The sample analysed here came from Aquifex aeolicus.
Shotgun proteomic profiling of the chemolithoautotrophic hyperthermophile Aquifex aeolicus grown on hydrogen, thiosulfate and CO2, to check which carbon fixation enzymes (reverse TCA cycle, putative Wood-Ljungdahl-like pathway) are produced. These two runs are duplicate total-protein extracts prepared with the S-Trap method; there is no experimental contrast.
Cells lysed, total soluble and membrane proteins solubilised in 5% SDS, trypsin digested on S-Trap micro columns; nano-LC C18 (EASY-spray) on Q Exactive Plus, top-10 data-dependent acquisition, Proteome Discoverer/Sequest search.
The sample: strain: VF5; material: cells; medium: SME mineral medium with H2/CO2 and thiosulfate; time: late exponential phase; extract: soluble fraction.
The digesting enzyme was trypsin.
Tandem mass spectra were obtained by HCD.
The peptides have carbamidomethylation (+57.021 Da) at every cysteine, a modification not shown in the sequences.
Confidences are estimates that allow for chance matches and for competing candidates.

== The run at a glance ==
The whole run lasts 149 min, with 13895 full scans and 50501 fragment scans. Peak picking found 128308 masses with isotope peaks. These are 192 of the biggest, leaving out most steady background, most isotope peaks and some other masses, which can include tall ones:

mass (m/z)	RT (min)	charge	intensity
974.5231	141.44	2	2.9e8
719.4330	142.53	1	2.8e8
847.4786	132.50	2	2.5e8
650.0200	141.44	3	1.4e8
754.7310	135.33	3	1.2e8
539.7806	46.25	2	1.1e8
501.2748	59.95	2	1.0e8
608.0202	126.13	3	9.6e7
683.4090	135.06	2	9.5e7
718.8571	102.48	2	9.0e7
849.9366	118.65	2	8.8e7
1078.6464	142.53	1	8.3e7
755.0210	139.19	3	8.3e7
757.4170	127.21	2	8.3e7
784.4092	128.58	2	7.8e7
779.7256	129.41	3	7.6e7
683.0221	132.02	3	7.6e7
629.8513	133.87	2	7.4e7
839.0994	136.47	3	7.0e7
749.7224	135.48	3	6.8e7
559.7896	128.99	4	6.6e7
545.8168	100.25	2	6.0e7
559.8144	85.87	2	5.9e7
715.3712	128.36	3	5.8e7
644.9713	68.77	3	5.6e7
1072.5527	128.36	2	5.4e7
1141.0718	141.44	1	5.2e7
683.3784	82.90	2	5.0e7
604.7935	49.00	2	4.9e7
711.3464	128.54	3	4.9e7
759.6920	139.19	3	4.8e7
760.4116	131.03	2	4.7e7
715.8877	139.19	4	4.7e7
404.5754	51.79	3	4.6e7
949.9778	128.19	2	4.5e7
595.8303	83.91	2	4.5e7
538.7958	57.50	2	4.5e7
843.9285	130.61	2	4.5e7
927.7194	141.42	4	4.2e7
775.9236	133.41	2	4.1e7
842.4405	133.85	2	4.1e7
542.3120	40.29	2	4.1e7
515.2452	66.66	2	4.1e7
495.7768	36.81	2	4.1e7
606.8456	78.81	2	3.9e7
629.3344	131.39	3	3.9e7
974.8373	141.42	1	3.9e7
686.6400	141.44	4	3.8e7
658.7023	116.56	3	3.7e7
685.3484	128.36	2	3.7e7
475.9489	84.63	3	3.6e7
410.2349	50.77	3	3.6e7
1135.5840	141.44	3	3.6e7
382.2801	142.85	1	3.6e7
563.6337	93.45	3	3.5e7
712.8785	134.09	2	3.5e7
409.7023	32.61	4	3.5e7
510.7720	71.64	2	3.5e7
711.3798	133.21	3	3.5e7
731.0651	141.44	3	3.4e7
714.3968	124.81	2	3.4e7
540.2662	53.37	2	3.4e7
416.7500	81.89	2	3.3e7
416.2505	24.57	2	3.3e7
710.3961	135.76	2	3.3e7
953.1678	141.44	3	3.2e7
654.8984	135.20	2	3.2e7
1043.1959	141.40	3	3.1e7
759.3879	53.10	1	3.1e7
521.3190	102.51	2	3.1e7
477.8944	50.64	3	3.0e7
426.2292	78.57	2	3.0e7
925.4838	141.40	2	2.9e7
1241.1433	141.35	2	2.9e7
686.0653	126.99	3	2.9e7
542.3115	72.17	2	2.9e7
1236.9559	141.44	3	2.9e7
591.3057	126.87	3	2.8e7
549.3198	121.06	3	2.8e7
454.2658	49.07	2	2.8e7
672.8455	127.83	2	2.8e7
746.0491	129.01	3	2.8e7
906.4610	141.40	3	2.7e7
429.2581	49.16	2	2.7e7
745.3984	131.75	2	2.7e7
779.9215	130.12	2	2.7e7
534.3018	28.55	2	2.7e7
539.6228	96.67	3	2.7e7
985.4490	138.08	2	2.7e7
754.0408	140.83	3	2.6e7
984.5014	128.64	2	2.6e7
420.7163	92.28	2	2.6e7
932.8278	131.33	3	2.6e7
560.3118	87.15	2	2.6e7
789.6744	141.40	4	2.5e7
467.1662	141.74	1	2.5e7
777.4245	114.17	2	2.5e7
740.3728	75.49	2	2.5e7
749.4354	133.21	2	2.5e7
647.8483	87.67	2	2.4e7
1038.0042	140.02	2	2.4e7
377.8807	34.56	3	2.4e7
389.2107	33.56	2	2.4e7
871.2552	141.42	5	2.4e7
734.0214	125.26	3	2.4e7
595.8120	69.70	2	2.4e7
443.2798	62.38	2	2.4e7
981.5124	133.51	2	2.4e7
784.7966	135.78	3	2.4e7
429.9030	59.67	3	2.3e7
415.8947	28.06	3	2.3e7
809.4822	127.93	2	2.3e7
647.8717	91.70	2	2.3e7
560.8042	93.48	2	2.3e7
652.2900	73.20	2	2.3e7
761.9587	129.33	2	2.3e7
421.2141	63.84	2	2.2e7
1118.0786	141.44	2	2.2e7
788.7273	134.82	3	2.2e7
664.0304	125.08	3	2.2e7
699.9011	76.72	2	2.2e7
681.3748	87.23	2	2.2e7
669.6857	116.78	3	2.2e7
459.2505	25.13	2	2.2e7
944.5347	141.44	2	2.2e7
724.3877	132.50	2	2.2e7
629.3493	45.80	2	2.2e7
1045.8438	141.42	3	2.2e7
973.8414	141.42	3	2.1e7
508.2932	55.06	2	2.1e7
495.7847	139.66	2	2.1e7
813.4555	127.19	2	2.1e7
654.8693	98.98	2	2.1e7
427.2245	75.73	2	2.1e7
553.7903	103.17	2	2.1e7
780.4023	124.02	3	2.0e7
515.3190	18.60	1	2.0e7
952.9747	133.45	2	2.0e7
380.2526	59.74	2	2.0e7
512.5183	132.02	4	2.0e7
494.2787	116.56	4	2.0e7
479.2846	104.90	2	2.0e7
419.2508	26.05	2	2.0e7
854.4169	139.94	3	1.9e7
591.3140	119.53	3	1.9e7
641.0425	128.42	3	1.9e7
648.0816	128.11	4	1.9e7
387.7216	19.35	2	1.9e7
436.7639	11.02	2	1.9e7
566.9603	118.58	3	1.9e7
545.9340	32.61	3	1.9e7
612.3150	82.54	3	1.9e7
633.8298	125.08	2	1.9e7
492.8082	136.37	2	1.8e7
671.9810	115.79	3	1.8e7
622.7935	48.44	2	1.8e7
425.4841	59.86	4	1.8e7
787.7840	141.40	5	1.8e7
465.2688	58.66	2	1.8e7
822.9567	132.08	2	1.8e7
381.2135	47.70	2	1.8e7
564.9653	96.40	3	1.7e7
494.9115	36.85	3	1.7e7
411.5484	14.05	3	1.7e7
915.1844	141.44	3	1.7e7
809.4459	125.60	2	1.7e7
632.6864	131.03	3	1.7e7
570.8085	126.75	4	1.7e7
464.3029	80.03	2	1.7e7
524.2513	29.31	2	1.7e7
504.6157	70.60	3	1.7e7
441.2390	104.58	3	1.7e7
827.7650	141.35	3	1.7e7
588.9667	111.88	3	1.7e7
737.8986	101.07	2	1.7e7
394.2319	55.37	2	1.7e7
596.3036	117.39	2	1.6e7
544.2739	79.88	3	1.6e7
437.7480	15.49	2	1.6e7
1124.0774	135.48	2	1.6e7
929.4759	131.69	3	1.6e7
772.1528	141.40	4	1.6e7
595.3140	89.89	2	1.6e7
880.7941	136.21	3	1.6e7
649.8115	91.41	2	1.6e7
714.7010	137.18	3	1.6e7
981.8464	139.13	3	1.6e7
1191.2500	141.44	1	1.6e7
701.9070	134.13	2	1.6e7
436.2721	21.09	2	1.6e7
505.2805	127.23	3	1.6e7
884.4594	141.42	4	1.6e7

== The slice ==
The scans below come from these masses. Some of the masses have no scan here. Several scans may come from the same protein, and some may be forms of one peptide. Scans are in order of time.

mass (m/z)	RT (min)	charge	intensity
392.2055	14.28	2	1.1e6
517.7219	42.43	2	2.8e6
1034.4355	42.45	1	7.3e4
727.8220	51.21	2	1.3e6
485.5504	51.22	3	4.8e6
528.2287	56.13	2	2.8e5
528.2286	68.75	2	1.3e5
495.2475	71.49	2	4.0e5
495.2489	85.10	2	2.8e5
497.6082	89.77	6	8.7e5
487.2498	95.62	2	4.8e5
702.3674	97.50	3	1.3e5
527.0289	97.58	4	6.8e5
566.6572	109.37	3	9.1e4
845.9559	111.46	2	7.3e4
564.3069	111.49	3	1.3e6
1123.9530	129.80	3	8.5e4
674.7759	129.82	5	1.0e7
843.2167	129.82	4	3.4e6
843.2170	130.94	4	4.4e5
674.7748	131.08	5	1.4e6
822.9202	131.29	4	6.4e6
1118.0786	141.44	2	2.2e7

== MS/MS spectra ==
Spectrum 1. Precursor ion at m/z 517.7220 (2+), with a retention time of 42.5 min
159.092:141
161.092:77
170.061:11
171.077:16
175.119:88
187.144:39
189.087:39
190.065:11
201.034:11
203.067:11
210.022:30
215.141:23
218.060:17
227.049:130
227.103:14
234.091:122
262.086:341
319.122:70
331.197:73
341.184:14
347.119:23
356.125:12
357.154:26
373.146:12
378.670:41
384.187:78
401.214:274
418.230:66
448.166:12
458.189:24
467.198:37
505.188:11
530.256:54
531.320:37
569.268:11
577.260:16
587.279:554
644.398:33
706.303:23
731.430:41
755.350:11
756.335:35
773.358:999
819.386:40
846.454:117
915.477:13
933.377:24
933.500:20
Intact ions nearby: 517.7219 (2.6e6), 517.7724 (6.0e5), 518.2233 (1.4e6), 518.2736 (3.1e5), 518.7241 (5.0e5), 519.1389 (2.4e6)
Identified fragments: 773.358 = y6, 587.279 = y5, 262.086 = b2, 401.214 = y3, 159.092 = immonium W, 234.091 = a2, 175.119 = y1, 384.187 = y3-NH3, 319.122 = internal CW-CO, 530.256 = y4, 378.670 = y6-NH3++, 467.198 = y7++, 756.335 = y6-NH3, 458.189 = y7-H2O++, 347.119 = internal CW, 227.103 = internal EP, 448.166 = b3, 505.188 = b4, 755.350 = y6-H2O, 569.268 = y5-H2O
Peptide call: TCWGEPER
Confidence: 99%
Protein: Propionate--CoA ligase (acs, O67872)

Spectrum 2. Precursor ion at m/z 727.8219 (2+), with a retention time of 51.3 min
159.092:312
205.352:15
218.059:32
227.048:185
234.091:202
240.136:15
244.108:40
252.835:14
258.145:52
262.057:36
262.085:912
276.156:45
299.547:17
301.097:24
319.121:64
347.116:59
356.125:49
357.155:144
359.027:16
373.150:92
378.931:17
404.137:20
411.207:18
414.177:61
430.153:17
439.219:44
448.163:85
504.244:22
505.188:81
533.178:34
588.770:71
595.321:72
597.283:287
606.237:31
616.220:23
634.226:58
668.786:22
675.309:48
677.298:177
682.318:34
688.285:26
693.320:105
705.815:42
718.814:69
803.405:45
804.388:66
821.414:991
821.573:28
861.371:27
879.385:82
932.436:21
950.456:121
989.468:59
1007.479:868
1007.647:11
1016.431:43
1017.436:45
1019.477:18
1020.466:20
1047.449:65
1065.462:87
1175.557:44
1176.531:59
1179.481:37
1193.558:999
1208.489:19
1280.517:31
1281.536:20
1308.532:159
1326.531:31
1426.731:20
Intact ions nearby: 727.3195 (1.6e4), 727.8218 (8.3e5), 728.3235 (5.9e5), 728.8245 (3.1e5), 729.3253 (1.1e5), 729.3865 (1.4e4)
Relative to scan 1, the neutral mass is about 420.20 Da heavier. Recurring here: that scan's b2, b3 and b4. Moved by the same mass: that scan's y1 to 595.321 (y4 here), y3 to 821.414 (y6 here), y4 to 950.456 (y7 here), y5 to 1007.479 (y8 here), y6 to 1193.558 (y9 here).
Identified fragments: 1193.558 = y9, 821.414 = y6, 262.085 = b2, 1007.479 = y8, 159.092 = immonium W, 597.283 = y9++, 234.091 = a2, 677.298 = y10++, 1308.532 = b10, 950.456 = y7, 373.150 = internal WGE, 448.163 = b3, 505.188 = b4, 595.321 = y4, 588.770 = y9-NH3++, 718.814 = precursor-H2O++, 804.388 = y6-NH3, 319.121 = internal CW-CO, 347.116 = internal CW, 1176.531 = y9-NH3, 989.468 = y8-H2O, 634.226 = b5, 258.145 = y2-H2O, 675.309 = internal PERYE, 803.405 = y6-H2O, 276.156 = y2, 1017.436 = b8 isotope, 439.219 = y3, 1175.557 = y9-H2O, 1016.431 = b8, 244.108 = internal WG, 1179.481 = b9, 533.178 = internal CWGE, 606.237 = a5, 616.220 = b5-H2O, 504.244 = y8++, 668.786 = y10-NH3++, 932.436 = y7-H2O, 404.137 = internal CWG, 411.207 = y6++, 430.153 = b3-H2O
Peptide call: TCWGEPERYEK
Confidence: 99%
Protein: Propionate--CoA ligase (acs, O67872)

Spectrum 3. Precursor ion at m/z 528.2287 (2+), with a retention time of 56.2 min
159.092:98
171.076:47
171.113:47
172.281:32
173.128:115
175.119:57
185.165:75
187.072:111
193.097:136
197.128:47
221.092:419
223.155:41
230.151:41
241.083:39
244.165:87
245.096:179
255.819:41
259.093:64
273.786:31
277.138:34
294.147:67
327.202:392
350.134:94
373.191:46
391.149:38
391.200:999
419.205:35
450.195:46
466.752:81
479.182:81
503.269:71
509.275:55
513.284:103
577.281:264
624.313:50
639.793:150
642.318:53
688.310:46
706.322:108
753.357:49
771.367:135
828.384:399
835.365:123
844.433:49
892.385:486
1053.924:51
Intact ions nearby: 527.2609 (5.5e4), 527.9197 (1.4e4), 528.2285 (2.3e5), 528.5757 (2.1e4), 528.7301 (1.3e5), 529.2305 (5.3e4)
Identified fragments: 391.200 = y3, 892.385 = y7, 221.092 = b2, 828.384 = y7-CH4SO, 327.202 = y3-CH4SO, 577.281 = y4, 245.096 = internal PM(+15.99), 193.097 = a2, 771.367 = y6-CH4SO, 835.365 = y6, 187.072 = internal GE, 706.322 = y5, 513.284 = y4-CH4SO, 159.092 = immonium W, 350.134 = b3, 479.182 = b4, 294.147 = y2, 259.093 = internal EE, 373.191 = y3-H2O, 688.310 = y5-H2O, 230.151 = y2-CH4SO, 241.083 = internal EE-H2O
Peptide call: YGEEWPM(+15.99)K
Confidence: 99%
Protein: Propionate--CoA ligase (acs, O67872)

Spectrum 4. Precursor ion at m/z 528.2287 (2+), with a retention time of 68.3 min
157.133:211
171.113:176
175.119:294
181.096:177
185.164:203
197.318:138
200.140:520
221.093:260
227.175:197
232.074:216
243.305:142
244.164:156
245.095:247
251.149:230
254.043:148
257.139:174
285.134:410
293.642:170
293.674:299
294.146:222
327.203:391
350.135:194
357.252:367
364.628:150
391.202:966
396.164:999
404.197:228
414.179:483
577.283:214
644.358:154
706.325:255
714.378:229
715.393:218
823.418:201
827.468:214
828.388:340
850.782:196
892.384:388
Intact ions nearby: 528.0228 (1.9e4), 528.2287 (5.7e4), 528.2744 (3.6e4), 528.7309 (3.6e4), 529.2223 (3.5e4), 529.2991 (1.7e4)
Same precursor as scan 3, but 12 min later. Recurring here: scan 3's b2, b3, y2, y3, y4, y5 and y7.
Identified fragments: 391.202 = y3, 327.203 = y3-CH4SO, 892.384 = y7, 828.388 = y7-CH4SO, 221.093 = b2, 706.325 = y5, 294.146 = y2, 577.283 = y4, 350.135 = b3
Peptide call: YGEEWPM(+15.99)K
Confidence: 99%
Protein: Propionate--CoA ligase (acs, O67872)

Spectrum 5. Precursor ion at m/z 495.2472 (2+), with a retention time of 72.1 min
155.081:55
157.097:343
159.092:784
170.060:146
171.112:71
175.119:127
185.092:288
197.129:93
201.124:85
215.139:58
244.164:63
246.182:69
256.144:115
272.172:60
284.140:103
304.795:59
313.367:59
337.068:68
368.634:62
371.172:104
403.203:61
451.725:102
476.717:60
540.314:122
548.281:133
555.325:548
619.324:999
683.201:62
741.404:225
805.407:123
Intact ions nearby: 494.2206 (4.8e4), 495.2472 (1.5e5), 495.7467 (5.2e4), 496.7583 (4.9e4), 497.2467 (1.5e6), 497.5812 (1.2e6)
Identified fragments: 619.324 = y5, 159.092 = immonium W, 555.325 = y5-CH4SO, 157.097 = a2, 185.092 = b2, 741.404 = y6-CH4SO, 175.119 = y1, 805.407 = y6, 256.144 = internal PW-CO, 371.172 = b3, 284.140 = internal PW, 451.725 = y7++, 403.203 = y6++
Peptide call: SPWPSM(+15.99)LR
Confidence: 98%
Protein: Propionate--CoA ligase (acs, O67872)

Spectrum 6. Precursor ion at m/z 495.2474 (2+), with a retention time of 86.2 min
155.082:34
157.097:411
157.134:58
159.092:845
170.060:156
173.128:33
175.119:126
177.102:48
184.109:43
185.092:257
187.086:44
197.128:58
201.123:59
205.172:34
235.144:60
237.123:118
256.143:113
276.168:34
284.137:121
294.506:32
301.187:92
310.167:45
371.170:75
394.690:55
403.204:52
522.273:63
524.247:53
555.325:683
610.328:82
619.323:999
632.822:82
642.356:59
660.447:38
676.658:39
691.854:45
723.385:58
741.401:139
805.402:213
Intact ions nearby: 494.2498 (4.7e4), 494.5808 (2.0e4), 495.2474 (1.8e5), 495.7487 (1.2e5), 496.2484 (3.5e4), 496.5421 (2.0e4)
The same precursor as scan 5, but 14 min later. The peaks in common include scan 5's b2, b3, y1, y5, y6 and y6++.
Identified fragments: 619.323 = y5, 159.092 = immonium W, 555.325 = y5-CH4SO, 157.097 = a2, 185.092 = b2, 805.402 = y6, 741.401 = y6-CH4SO, 175.119 = y1, 284.137 = internal PW, 256.143 = internal PW-CO, 371.170 = b3, 522.273 = y4, 394.690 = y6-NH3++, 403.204 = y6++, 310.167 = y5++
Peptide call: SPWPSM(+15.99)LR
Confidence: 98%
Protein: Propionate--CoA ligase (acs, O67872)

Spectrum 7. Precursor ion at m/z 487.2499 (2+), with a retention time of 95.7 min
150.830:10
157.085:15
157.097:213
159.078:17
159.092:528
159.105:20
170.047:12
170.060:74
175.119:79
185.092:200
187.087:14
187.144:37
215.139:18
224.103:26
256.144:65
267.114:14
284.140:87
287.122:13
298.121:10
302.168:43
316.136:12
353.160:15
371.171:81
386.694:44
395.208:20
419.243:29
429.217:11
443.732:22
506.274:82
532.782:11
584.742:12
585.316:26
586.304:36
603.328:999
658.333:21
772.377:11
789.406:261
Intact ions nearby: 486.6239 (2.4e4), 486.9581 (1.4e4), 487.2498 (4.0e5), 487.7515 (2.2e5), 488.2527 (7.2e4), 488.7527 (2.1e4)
Against scan 5, this peptide measures about 15.99 Da lighter. Shared peaks include scan 5's b2, b3 and y1. Shifted by that mass, divided by the ion's charge: scan 5's y5 to 603.328, y6 to 789.406, y6++ to 395.208, y7++ to 443.732.
Identified fragments: 603.328 = y5, 159.092 = immonium W, 789.406 = y6, 157.097 = a2, 185.092 = b2, 284.140 = internal PW, 506.274 = y4, 371.171 = b3, 175.119 = y1, 256.144 = internal PW-CO, 386.694 = y6-NH3++, 302.168 = y5++, 586.304 = y5-NH3, 419.243 = y3, 585.316 = y5-H2O, 443.732 = y7++, 395.208 = y6++, 353.160 = b3-H2O, 772.377 = y6-NH3, 429.217 = internal PSML
Peptide call: SPWPSMLR
Confidence: 99%
Protein: Propionate--CoA ligase (acs, O67872)

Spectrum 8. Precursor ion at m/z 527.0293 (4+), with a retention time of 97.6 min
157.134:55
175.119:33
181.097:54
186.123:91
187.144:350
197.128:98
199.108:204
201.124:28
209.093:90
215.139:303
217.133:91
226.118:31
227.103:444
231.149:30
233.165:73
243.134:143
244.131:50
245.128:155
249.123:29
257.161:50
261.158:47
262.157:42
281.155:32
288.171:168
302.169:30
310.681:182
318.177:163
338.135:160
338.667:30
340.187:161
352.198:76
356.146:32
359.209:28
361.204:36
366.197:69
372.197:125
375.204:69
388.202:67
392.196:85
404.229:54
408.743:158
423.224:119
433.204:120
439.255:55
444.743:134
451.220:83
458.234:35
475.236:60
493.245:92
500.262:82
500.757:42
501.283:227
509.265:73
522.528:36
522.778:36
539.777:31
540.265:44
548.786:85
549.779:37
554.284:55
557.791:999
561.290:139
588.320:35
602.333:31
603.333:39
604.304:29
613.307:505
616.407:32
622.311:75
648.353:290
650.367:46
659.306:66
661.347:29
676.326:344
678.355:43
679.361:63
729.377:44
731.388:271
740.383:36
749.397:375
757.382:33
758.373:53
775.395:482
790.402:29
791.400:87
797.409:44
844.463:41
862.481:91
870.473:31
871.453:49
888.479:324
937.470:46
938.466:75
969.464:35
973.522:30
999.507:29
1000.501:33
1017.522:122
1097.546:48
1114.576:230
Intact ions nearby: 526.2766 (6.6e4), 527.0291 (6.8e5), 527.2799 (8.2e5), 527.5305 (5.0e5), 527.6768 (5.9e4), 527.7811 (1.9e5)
Identified fragments: 557.791 = y10++, 613.307 = y11-H2O++, 775.395 = y7, 227.103 = internal EP, 749.397 = b7, 187.144 = internal TI-CO, 676.326 = y6, 888.479 = y8, 215.139 = internal TI, 648.353 = b6, 731.388 = b7-H2O, 1114.576 = y10, 501.283 = b5, 199.108 = internal EP-CO, 318.177 = y3, 340.187 = internal IEP, 338.135 = internal EPE-H2O, 245.128 = internal PF, 243.134 = internal IE, 444.743 = y8++, 372.197 = y10+++, 1017.522 = y9, 433.204 = y4, 197.128 = internal TI-H2O, 493.245 = internal PFFT, 217.133 = internal PF-CO, 862.481 = b8, 186.123 = internal GK, 209.093 = internal EP-H2O, 392.196 = internal PFF, 548.786 = y10-H2O++, 500.262 = y9-H2O++, 622.311 = y11++, 509.265 = y9++, 366.197 = b7-H2O++, 375.204 = b7++, 388.202 = y7++, 659.306 = y6-NH3, 554.284 = internal PEIVD, 439.255 = internal PEIV, 758.373 = y7-NH3, 257.161 = b3, 244.131 = y2-NH3, 871.453 = y8-NH3, 1097.546 = y10-NH3, 261.158 = y2, 729.377 = y13++, 522.528 = precursor-H2O++++, 522.778 = precursor-H2O++++ isotope, 1000.501 = y9-NH3, 757.382 = y7-H2O, 281.155 = y5++, 356.146 = internal EPE, 870.473 = y8-H2O, 338.667 = y6++, 973.522 = b9-H2O, 999.507 = y9-H2O, 249.123 = internal FT
Peptide call: AGKPFFTIEPEIVDKDGNK
Confidence: 99%
Protein: Propionate--CoA ligase (acs, O67872)

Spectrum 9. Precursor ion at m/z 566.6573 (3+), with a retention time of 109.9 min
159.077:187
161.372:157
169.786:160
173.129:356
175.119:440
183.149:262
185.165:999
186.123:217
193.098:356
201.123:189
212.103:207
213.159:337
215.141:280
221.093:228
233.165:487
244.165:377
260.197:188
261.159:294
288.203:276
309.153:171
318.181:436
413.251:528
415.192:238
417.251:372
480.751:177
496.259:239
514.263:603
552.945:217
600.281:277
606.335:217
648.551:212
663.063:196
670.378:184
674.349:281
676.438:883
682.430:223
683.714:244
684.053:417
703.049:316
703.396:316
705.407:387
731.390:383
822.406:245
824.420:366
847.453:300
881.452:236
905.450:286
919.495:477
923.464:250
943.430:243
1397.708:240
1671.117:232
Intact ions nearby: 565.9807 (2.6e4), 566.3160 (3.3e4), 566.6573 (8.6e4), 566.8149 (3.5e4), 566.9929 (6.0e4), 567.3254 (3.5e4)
Identified fragments: 676.438 = y6, 514.263 = b5, 905.450 = b9-H2O, 923.464 = b9, 822.406 = b8, 496.259 = b5-H2O, 415.192 = b4, 260.197 = y2
Peptide call: DGNKVPPNTVGFLVIK
Confidence: 90%
Protein: Propionate--CoA ligase (acs, O67872)

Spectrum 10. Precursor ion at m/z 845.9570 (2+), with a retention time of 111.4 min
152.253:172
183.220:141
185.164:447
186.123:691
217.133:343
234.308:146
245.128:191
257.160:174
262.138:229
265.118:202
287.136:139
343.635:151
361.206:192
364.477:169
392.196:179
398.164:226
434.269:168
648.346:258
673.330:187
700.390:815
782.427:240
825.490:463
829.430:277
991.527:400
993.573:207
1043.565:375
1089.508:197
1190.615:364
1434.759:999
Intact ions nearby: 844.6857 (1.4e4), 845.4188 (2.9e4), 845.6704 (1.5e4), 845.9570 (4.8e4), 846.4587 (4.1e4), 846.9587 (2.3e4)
Against scan 8, the neutral mass is about 414.19 Da lighter. Recurring here: that scan's b3 and b6. Shifted by that mass: scan 8's y6 to 262.138 (y2 here), y7 to 361.206 (y3 here), y10 to 700.390 (y6 here).
Identified fragments: 1434.759 = y12, 700.390 = y6, 186.123 = internal GK, 991.527 = b9, 1043.565 = y9, 1190.615 = y10, 217.133 = internal PF-CO, 829.430 = y7, 648.346 = b6, 262.138 = y2, 361.206 = y3, 245.128 = internal PF, 392.196 = internal PFF, 257.160 = b3
Peptide call: AGKPFFTIEPEIVDK
Confidence: 99%
Protein: Propionate--CoA ligase (acs, O67872)

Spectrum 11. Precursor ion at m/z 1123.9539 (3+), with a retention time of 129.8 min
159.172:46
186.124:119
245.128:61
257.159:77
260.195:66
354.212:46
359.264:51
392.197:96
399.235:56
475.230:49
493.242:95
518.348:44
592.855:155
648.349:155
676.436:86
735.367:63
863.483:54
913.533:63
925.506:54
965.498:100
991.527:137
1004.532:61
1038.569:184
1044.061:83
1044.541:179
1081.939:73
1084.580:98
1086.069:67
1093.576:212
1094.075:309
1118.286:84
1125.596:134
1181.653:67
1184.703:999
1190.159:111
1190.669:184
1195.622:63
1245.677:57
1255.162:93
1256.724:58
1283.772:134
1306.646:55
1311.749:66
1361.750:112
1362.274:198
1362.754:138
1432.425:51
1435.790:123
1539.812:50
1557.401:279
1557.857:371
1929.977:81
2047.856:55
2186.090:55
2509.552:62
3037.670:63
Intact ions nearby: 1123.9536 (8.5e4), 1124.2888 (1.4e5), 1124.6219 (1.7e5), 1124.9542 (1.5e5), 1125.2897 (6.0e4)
Compared with scan 8, the neutral mass is about 1264.75 Da heavier. Recurring here: that scan's b3 and b6. Shifted by that mass, divided by the ion's charge: scan 8's y5++ to 913.533 (y17++ here), y10++ to 1190.159 (y22++ here), y13++ to 1361.750 (y25++ here).
Identified fragments: 1184.703 = y11, 1094.075 = b20++ isotope, 1093.576 = b20++, 1190.669 = y22++ isotope, 1038.569 = y28+++, 592.855 = y11++, 648.349 = b6, 991.527 = b9, 1283.772 = y12, 186.124 = internal GK, 1361.750 = y25++, 1190.159 = y22++, 1084.580 = b20-H2O++, 392.197 = internal PFF, 493.242 = internal PFFT, 676.436 = y6, 1118.286 = precursor-NH3+++, 257.159 = b3, 1181.653 = y22-NH3++, 260.195 = y2, 735.367 = internal PFFTIE, 913.533 = y17++, 245.128 = internal PF, 1245.677 = y23-H2O++, 399.235 = internal GNKV, 359.264 = y3, 354.212 = b4
Peptide call: AGKPFFTIEPEIVDKDGNKVPPNTVGFLVIK
Confidence: 90%
Protein: Propionate--CoA ligase (acs, O67872)

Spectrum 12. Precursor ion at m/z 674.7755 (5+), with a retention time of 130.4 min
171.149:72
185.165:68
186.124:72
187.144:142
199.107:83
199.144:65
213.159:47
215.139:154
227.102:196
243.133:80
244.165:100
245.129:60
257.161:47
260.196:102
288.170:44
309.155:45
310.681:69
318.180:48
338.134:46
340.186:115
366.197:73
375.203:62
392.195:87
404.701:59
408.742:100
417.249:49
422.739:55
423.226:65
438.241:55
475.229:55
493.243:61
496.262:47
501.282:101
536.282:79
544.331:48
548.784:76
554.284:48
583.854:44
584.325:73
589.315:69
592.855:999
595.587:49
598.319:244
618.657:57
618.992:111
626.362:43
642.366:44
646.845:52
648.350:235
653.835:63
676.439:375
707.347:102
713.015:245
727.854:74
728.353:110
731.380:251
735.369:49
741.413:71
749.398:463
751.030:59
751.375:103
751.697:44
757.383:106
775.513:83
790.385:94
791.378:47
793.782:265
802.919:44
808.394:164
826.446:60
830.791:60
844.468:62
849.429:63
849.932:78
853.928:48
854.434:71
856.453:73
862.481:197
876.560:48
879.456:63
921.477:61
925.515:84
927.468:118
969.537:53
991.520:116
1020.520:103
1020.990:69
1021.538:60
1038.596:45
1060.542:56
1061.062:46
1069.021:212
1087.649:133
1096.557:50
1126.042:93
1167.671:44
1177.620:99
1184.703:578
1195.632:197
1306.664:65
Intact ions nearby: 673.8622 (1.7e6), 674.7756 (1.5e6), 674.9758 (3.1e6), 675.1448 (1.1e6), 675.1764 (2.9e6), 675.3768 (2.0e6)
The same neutral mass as scan 11, in a different charge state. Recurring here: that scan's b3, b6, b9, y2, y6, y11 and y11++.
Identified fragments: 592.855 = y11++, 1184.703 = y11, 749.398 = b7, 676.439 = y6, 793.782 = y22+++, 731.380 = b7-H2O, 648.350 = b6, 862.481 = b8, 227.102 = internal EP, 215.139 = internal TI, 187.144 = internal TI-CO, 1087.649 = y10, 991.520 = b9, 340.186 = internal IEP, 260.196 = y2, 501.282 = b5, 392.195 = internal PFF, 199.107 = internal EP-CO, 775.513 = y7, 243.133 = internal IE, 536.282 = b10-NH3++, 366.197 = b7-H2O++, 186.124 = internal GK, 185.165 = internal IV-CO, 375.203 = b7++, 844.468 = b8-H2O, 493.243 = internal PFFT, 245.129 = internal PF, 422.739 = b8-H2O++, 735.369 = internal PFFTIE, 417.249 = internal VGFL, 318.180 = internal GFL, 554.284 = internal PEIVD, 544.331 = y10++, 876.560 = y8, 496.262 = b9++, 257.161 = b3, 213.159 = internal IV, 309.155 = internal PPN, 1167.671 = y11-NH3, 583.854 = y11-H2O++
Peptide call: AGKPFFTIEPEIVDKDGNKVPPNTVGFLVIK
Confidence: 90%
Protein: Propionate--CoA ligase (acs, O67872)
Looks chimeric with: GHELVGNTIVVNPGEFEEGRYAFLDLTQHK, charge 5, m/z 674.74; its peaks: 626.362 = y5, 707.347 = b7, 808.394 = b8, 921.477 = b9

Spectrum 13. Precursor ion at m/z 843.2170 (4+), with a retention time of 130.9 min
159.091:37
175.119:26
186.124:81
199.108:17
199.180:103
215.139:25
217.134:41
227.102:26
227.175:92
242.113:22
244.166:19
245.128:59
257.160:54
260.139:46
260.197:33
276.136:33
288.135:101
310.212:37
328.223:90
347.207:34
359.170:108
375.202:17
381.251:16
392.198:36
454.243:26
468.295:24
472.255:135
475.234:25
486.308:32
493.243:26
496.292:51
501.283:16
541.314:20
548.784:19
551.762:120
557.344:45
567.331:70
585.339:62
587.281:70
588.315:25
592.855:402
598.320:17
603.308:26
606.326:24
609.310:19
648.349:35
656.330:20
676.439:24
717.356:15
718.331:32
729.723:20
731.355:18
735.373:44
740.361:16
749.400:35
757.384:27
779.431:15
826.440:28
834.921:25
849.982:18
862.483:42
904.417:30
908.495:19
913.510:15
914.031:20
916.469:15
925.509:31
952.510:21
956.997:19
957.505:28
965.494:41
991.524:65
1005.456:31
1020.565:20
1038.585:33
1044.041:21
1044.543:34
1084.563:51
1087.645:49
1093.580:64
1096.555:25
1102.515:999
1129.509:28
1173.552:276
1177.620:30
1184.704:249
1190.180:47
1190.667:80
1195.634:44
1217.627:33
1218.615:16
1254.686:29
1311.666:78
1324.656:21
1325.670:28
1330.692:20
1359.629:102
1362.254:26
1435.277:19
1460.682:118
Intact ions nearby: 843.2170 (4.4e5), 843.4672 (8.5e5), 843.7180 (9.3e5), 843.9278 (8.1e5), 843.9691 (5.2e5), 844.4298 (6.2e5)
Same neutral mass as scan 11, at another charge. Recurring here: that scan's b6, b9, b20++, y2, y6, y11, y11++ and y22++.
Identified fragments: 592.855 = y11++, 1184.704 = y11, 991.524 = b9, 1093.580 = b20++, 257.160 = b3, 1084.563 = b20-H2O++, 1087.645 = y10, 1190.180 = y22++, 735.373 = internal PFFTIE, 862.483 = b8, 310.212 = y5++, 392.198 = internal PFF, 648.349 = b6, 749.400 = b7, 1044.543 = b19++ isotope, 260.197 = y2, 1217.627 = b11, 1254.686 = y23++, 493.243 = internal PFFT, 606.326 = internal PFFTI, 676.439 = y6, 1044.041 = b19++, 1330.692 = b12, 1020.565 = y19++, 1435.277 = y26++, 609.310 = b11++, 375.202 = b7++, 501.283 = b5
Peptide call: AGKPFFTIEPEIVDKDGNKVPPNTVGFLVIK
Confidence: 90%
Protein: Propionate--CoA ligase (acs, O67872)
Looks chimeric with: LITWAPTWDEAVER, charge 2, m/z 843.93; its peaks: 175.119 = y1, 227.175 = b2, 328.223 = b3, 585.339 = b5, 603.308 = y5, 904.417 = y7, 1102.515 = y9, 1173.552 = y10, 1359.629 = y11, 1460.682 = y12

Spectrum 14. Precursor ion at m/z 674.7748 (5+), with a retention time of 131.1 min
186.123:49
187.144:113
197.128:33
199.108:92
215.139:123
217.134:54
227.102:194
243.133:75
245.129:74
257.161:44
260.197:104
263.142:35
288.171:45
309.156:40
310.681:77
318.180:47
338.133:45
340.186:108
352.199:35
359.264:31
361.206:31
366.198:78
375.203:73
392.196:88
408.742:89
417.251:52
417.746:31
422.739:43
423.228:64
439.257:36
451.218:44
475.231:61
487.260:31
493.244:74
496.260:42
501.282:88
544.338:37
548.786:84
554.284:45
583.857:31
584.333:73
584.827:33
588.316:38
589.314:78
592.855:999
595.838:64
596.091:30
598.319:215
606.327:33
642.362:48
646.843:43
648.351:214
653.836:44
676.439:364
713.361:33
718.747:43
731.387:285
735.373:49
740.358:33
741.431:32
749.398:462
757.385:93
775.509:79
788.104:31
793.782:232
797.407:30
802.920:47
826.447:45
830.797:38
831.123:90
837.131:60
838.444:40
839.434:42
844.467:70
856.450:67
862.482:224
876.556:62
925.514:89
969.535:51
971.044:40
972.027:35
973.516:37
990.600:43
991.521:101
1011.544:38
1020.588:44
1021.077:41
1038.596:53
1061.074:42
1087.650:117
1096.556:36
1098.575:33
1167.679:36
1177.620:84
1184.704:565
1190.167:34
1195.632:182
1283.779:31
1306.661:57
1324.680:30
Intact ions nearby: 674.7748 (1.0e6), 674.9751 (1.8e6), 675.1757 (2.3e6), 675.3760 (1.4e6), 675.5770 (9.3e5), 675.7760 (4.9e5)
The same neutral mass as scan 13, in a different charge state and at about the same time. Shared peaks include scan 13's b8, b9, y2, y6, y10, y11, y11++ and y22++.
Identified fragments: 592.855 = y11++, 1184.704 = y11, 749.398 = b7, 676.439 = y6, 731.387 = b7-H2O, 793.782 = y22+++, 862.482 = b8, 648.351 = b6, 227.102 = internal EP, 215.139 = internal TI, 1087.650 = y10, 187.144 = internal TI-CO, 340.186 = internal IEP, 260.197 = y2, 991.521 = b9, 199.108 = internal EP-CO, 392.196 = internal PFF, 501.282 = b5, 775.509 = y7, 366.198 = b7-H2O++, 243.133 = internal IE, 493.244 = internal PFFT, 245.129 = internal PF, 375.203 = b7++, 844.467 = b8-H2O, 423.228 = b8-NH3++, 876.556 = y8, 217.134 = internal PF-CO, 417.251 = internal VGFL, 735.373 = internal PFFTIE, 186.123 = internal GK, 318.180 = internal GFL, 554.284 = internal PEIVD, 257.161 = b3, 422.739 = b8-H2O++, 990.600 = y9, 971.044 = y18++, 309.156 = internal PPN, 973.516 = b9-H2O, 1167.679 = y11-NH3, 439.257 = internal PEIV, 1190.167 = y22++, 197.128 = internal VP, 606.327 = internal PFFTI, 487.260 = b9-H2O++, 1283.779 = y12, 359.264 = y3, 583.857 = y11-H2O++
Peptide call: AGKPFFTIEPEIVDKDGNKVPPNTVGFLVIK
Confidence: 99%
Protein: Propionate--CoA ligase (acs, O67872)

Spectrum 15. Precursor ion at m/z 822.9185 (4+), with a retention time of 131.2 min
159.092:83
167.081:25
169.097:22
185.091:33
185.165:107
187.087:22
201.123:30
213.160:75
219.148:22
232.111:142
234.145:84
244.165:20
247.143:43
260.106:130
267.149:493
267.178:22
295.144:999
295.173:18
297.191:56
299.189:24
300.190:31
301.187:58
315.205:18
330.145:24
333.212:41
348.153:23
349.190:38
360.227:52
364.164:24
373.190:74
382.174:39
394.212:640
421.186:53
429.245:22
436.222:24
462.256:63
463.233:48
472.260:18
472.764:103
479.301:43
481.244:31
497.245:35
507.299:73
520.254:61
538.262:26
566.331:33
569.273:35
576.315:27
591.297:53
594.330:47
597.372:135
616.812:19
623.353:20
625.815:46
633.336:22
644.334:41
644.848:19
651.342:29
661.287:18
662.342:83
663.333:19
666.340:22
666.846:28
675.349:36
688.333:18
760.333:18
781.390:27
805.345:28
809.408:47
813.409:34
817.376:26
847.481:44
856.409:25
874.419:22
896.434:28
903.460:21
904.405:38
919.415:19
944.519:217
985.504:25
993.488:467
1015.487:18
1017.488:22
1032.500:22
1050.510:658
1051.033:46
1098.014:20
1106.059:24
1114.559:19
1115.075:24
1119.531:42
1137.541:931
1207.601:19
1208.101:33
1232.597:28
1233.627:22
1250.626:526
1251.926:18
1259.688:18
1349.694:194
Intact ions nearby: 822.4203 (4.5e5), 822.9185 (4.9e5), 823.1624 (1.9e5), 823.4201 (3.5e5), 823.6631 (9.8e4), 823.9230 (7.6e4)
Identified fragments: 944.519 = y9, 232.111 = a2, 597.372 = y6, 260.106 = b2, 472.764 = y9++, 159.092 = immonium W, 373.190 = b3, 301.187 = y3, 569.273 = b5-H2O, 1208.101 = y22++ isotope, 856.409 = b7-H2O, 299.189 = y6++, 1106.059 = y21-NH3++, 874.419 = b7, 1114.559 = y21++, 1207.601 = y22++, 1259.688 = y12, 472.260 = b4, 688.333 = b6
Peptide call: CVIVDTWWQTETGAHMITTIPSYPAKPGK via the M+1 peak
Confidence: 85%
Close rivals: something else (confidence 15%)
Protein: Propionate--CoA ligase (acs, O67872)

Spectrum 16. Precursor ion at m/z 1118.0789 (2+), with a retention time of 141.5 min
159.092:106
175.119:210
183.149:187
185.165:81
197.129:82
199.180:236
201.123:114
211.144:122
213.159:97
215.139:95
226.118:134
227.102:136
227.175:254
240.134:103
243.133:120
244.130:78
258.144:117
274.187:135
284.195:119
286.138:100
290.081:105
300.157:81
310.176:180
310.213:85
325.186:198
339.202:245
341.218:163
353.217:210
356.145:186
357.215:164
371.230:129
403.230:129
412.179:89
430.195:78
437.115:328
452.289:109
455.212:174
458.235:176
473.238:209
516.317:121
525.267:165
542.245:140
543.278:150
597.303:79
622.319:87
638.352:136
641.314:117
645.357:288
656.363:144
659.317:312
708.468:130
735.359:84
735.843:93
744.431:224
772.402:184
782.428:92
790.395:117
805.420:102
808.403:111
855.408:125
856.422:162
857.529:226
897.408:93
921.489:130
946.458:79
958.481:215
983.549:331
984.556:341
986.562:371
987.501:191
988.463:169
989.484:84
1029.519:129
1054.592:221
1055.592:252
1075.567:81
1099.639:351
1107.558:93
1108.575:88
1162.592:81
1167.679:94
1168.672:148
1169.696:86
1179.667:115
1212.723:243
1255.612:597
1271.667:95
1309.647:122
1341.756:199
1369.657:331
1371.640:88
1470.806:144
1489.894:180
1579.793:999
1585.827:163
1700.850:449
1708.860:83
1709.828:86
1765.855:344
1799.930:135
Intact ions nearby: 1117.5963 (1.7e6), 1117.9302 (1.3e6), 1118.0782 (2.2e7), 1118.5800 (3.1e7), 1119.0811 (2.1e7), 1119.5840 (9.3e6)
Identified fragments: 1579.793 = y12, 1255.612 = y9, 1765.855 = y14, 1369.657 = y10, 659.317 = y4, 227.175 = b2, 199.180 = a2, 958.481 = y6, 353.217 = b4-H2O, 473.238 = y3, 325.186 = internal PIN, 772.402 = y5, 310.176 = y2, 357.215 = internal LGSV, 656.363 = b7, 638.352 = b7-H2O, 226.118 = internal GSV-H2O, 1029.519 = y7, 371.230 = b4, 284.195 = b3, 258.144 = internal LGS, 790.395 = y12++, 452.289 = b5-H2O, 159.092 = immonium W, 240.134 = internal LGS-H2O, 286.138 = internal VGE, 622.319 = internal PINPEA, 597.303 = internal PEAWL, 244.130 = internal GSV
Peptide call: ILGSVGEPINPEAWLWYYK
Confidence: 99%
Protein: Propionate--CoA ligase (acs, O67872)

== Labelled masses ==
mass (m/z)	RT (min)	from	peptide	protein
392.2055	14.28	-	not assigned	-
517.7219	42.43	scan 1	TCWGEPER	acs
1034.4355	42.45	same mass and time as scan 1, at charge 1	TCWGEPER	acs
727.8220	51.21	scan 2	TCWGEPERYEK	acs
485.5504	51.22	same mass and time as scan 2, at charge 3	TCWGEPERYEK	acs
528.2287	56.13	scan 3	YGEEWPM(+15.99)K	acs
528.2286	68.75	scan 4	YGEEWPM(+15.99)K	acs
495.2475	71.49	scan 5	SPWPSM(+15.99)LR	acs
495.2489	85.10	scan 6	SPWPSM(+15.99)LR	acs
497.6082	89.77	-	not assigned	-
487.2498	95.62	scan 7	SPWPSMLR	acs
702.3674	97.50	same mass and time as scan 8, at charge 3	AGKPFFTIEPEIVDKDGNK	acs
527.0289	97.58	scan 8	AGKPFFTIEPEIVDKDGNK	acs
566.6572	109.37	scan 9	DGNKVPPNTVGFLVIK	acs
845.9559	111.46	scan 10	AGKPFFTIEPEIVDK	acs
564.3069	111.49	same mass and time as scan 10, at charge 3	AGKPFFTIEPEIVDK	acs
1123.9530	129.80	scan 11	AGKPFFTIEPEIVDKDGNKVPPNTVGFLVIK	acs
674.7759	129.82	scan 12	AGKPFFTIEPEIVDKDGNKVPPNTVGFLVIK	acs
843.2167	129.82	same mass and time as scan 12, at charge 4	AGKPFFTIEPEIVDKDGNKVPPNTVGFLVIK	acs
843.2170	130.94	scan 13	AGKPFFTIEPEIVDKDGNKVPPNTVGFLVIK	acs
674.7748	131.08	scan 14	AGKPFFTIEPEIVDKDGNKVPPNTVGFLVIK	acs
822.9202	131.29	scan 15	CVIVDTWWQTETGAHMITTIPSYPAKPGK via the M+1 peak	acs
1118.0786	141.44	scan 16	ILGSVGEPINPEAWLWYYK	acs

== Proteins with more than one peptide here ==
- Scans 1, 2, 3, 4, 5, 6, 7, 8, 9, 10, 11, 12, 13, 14, 15 and 16: 10 peptides of Propionate--CoA ligase (acs, O67872). These scans cover residues 368-375, 383-401 and 408-486 of its 510 residues.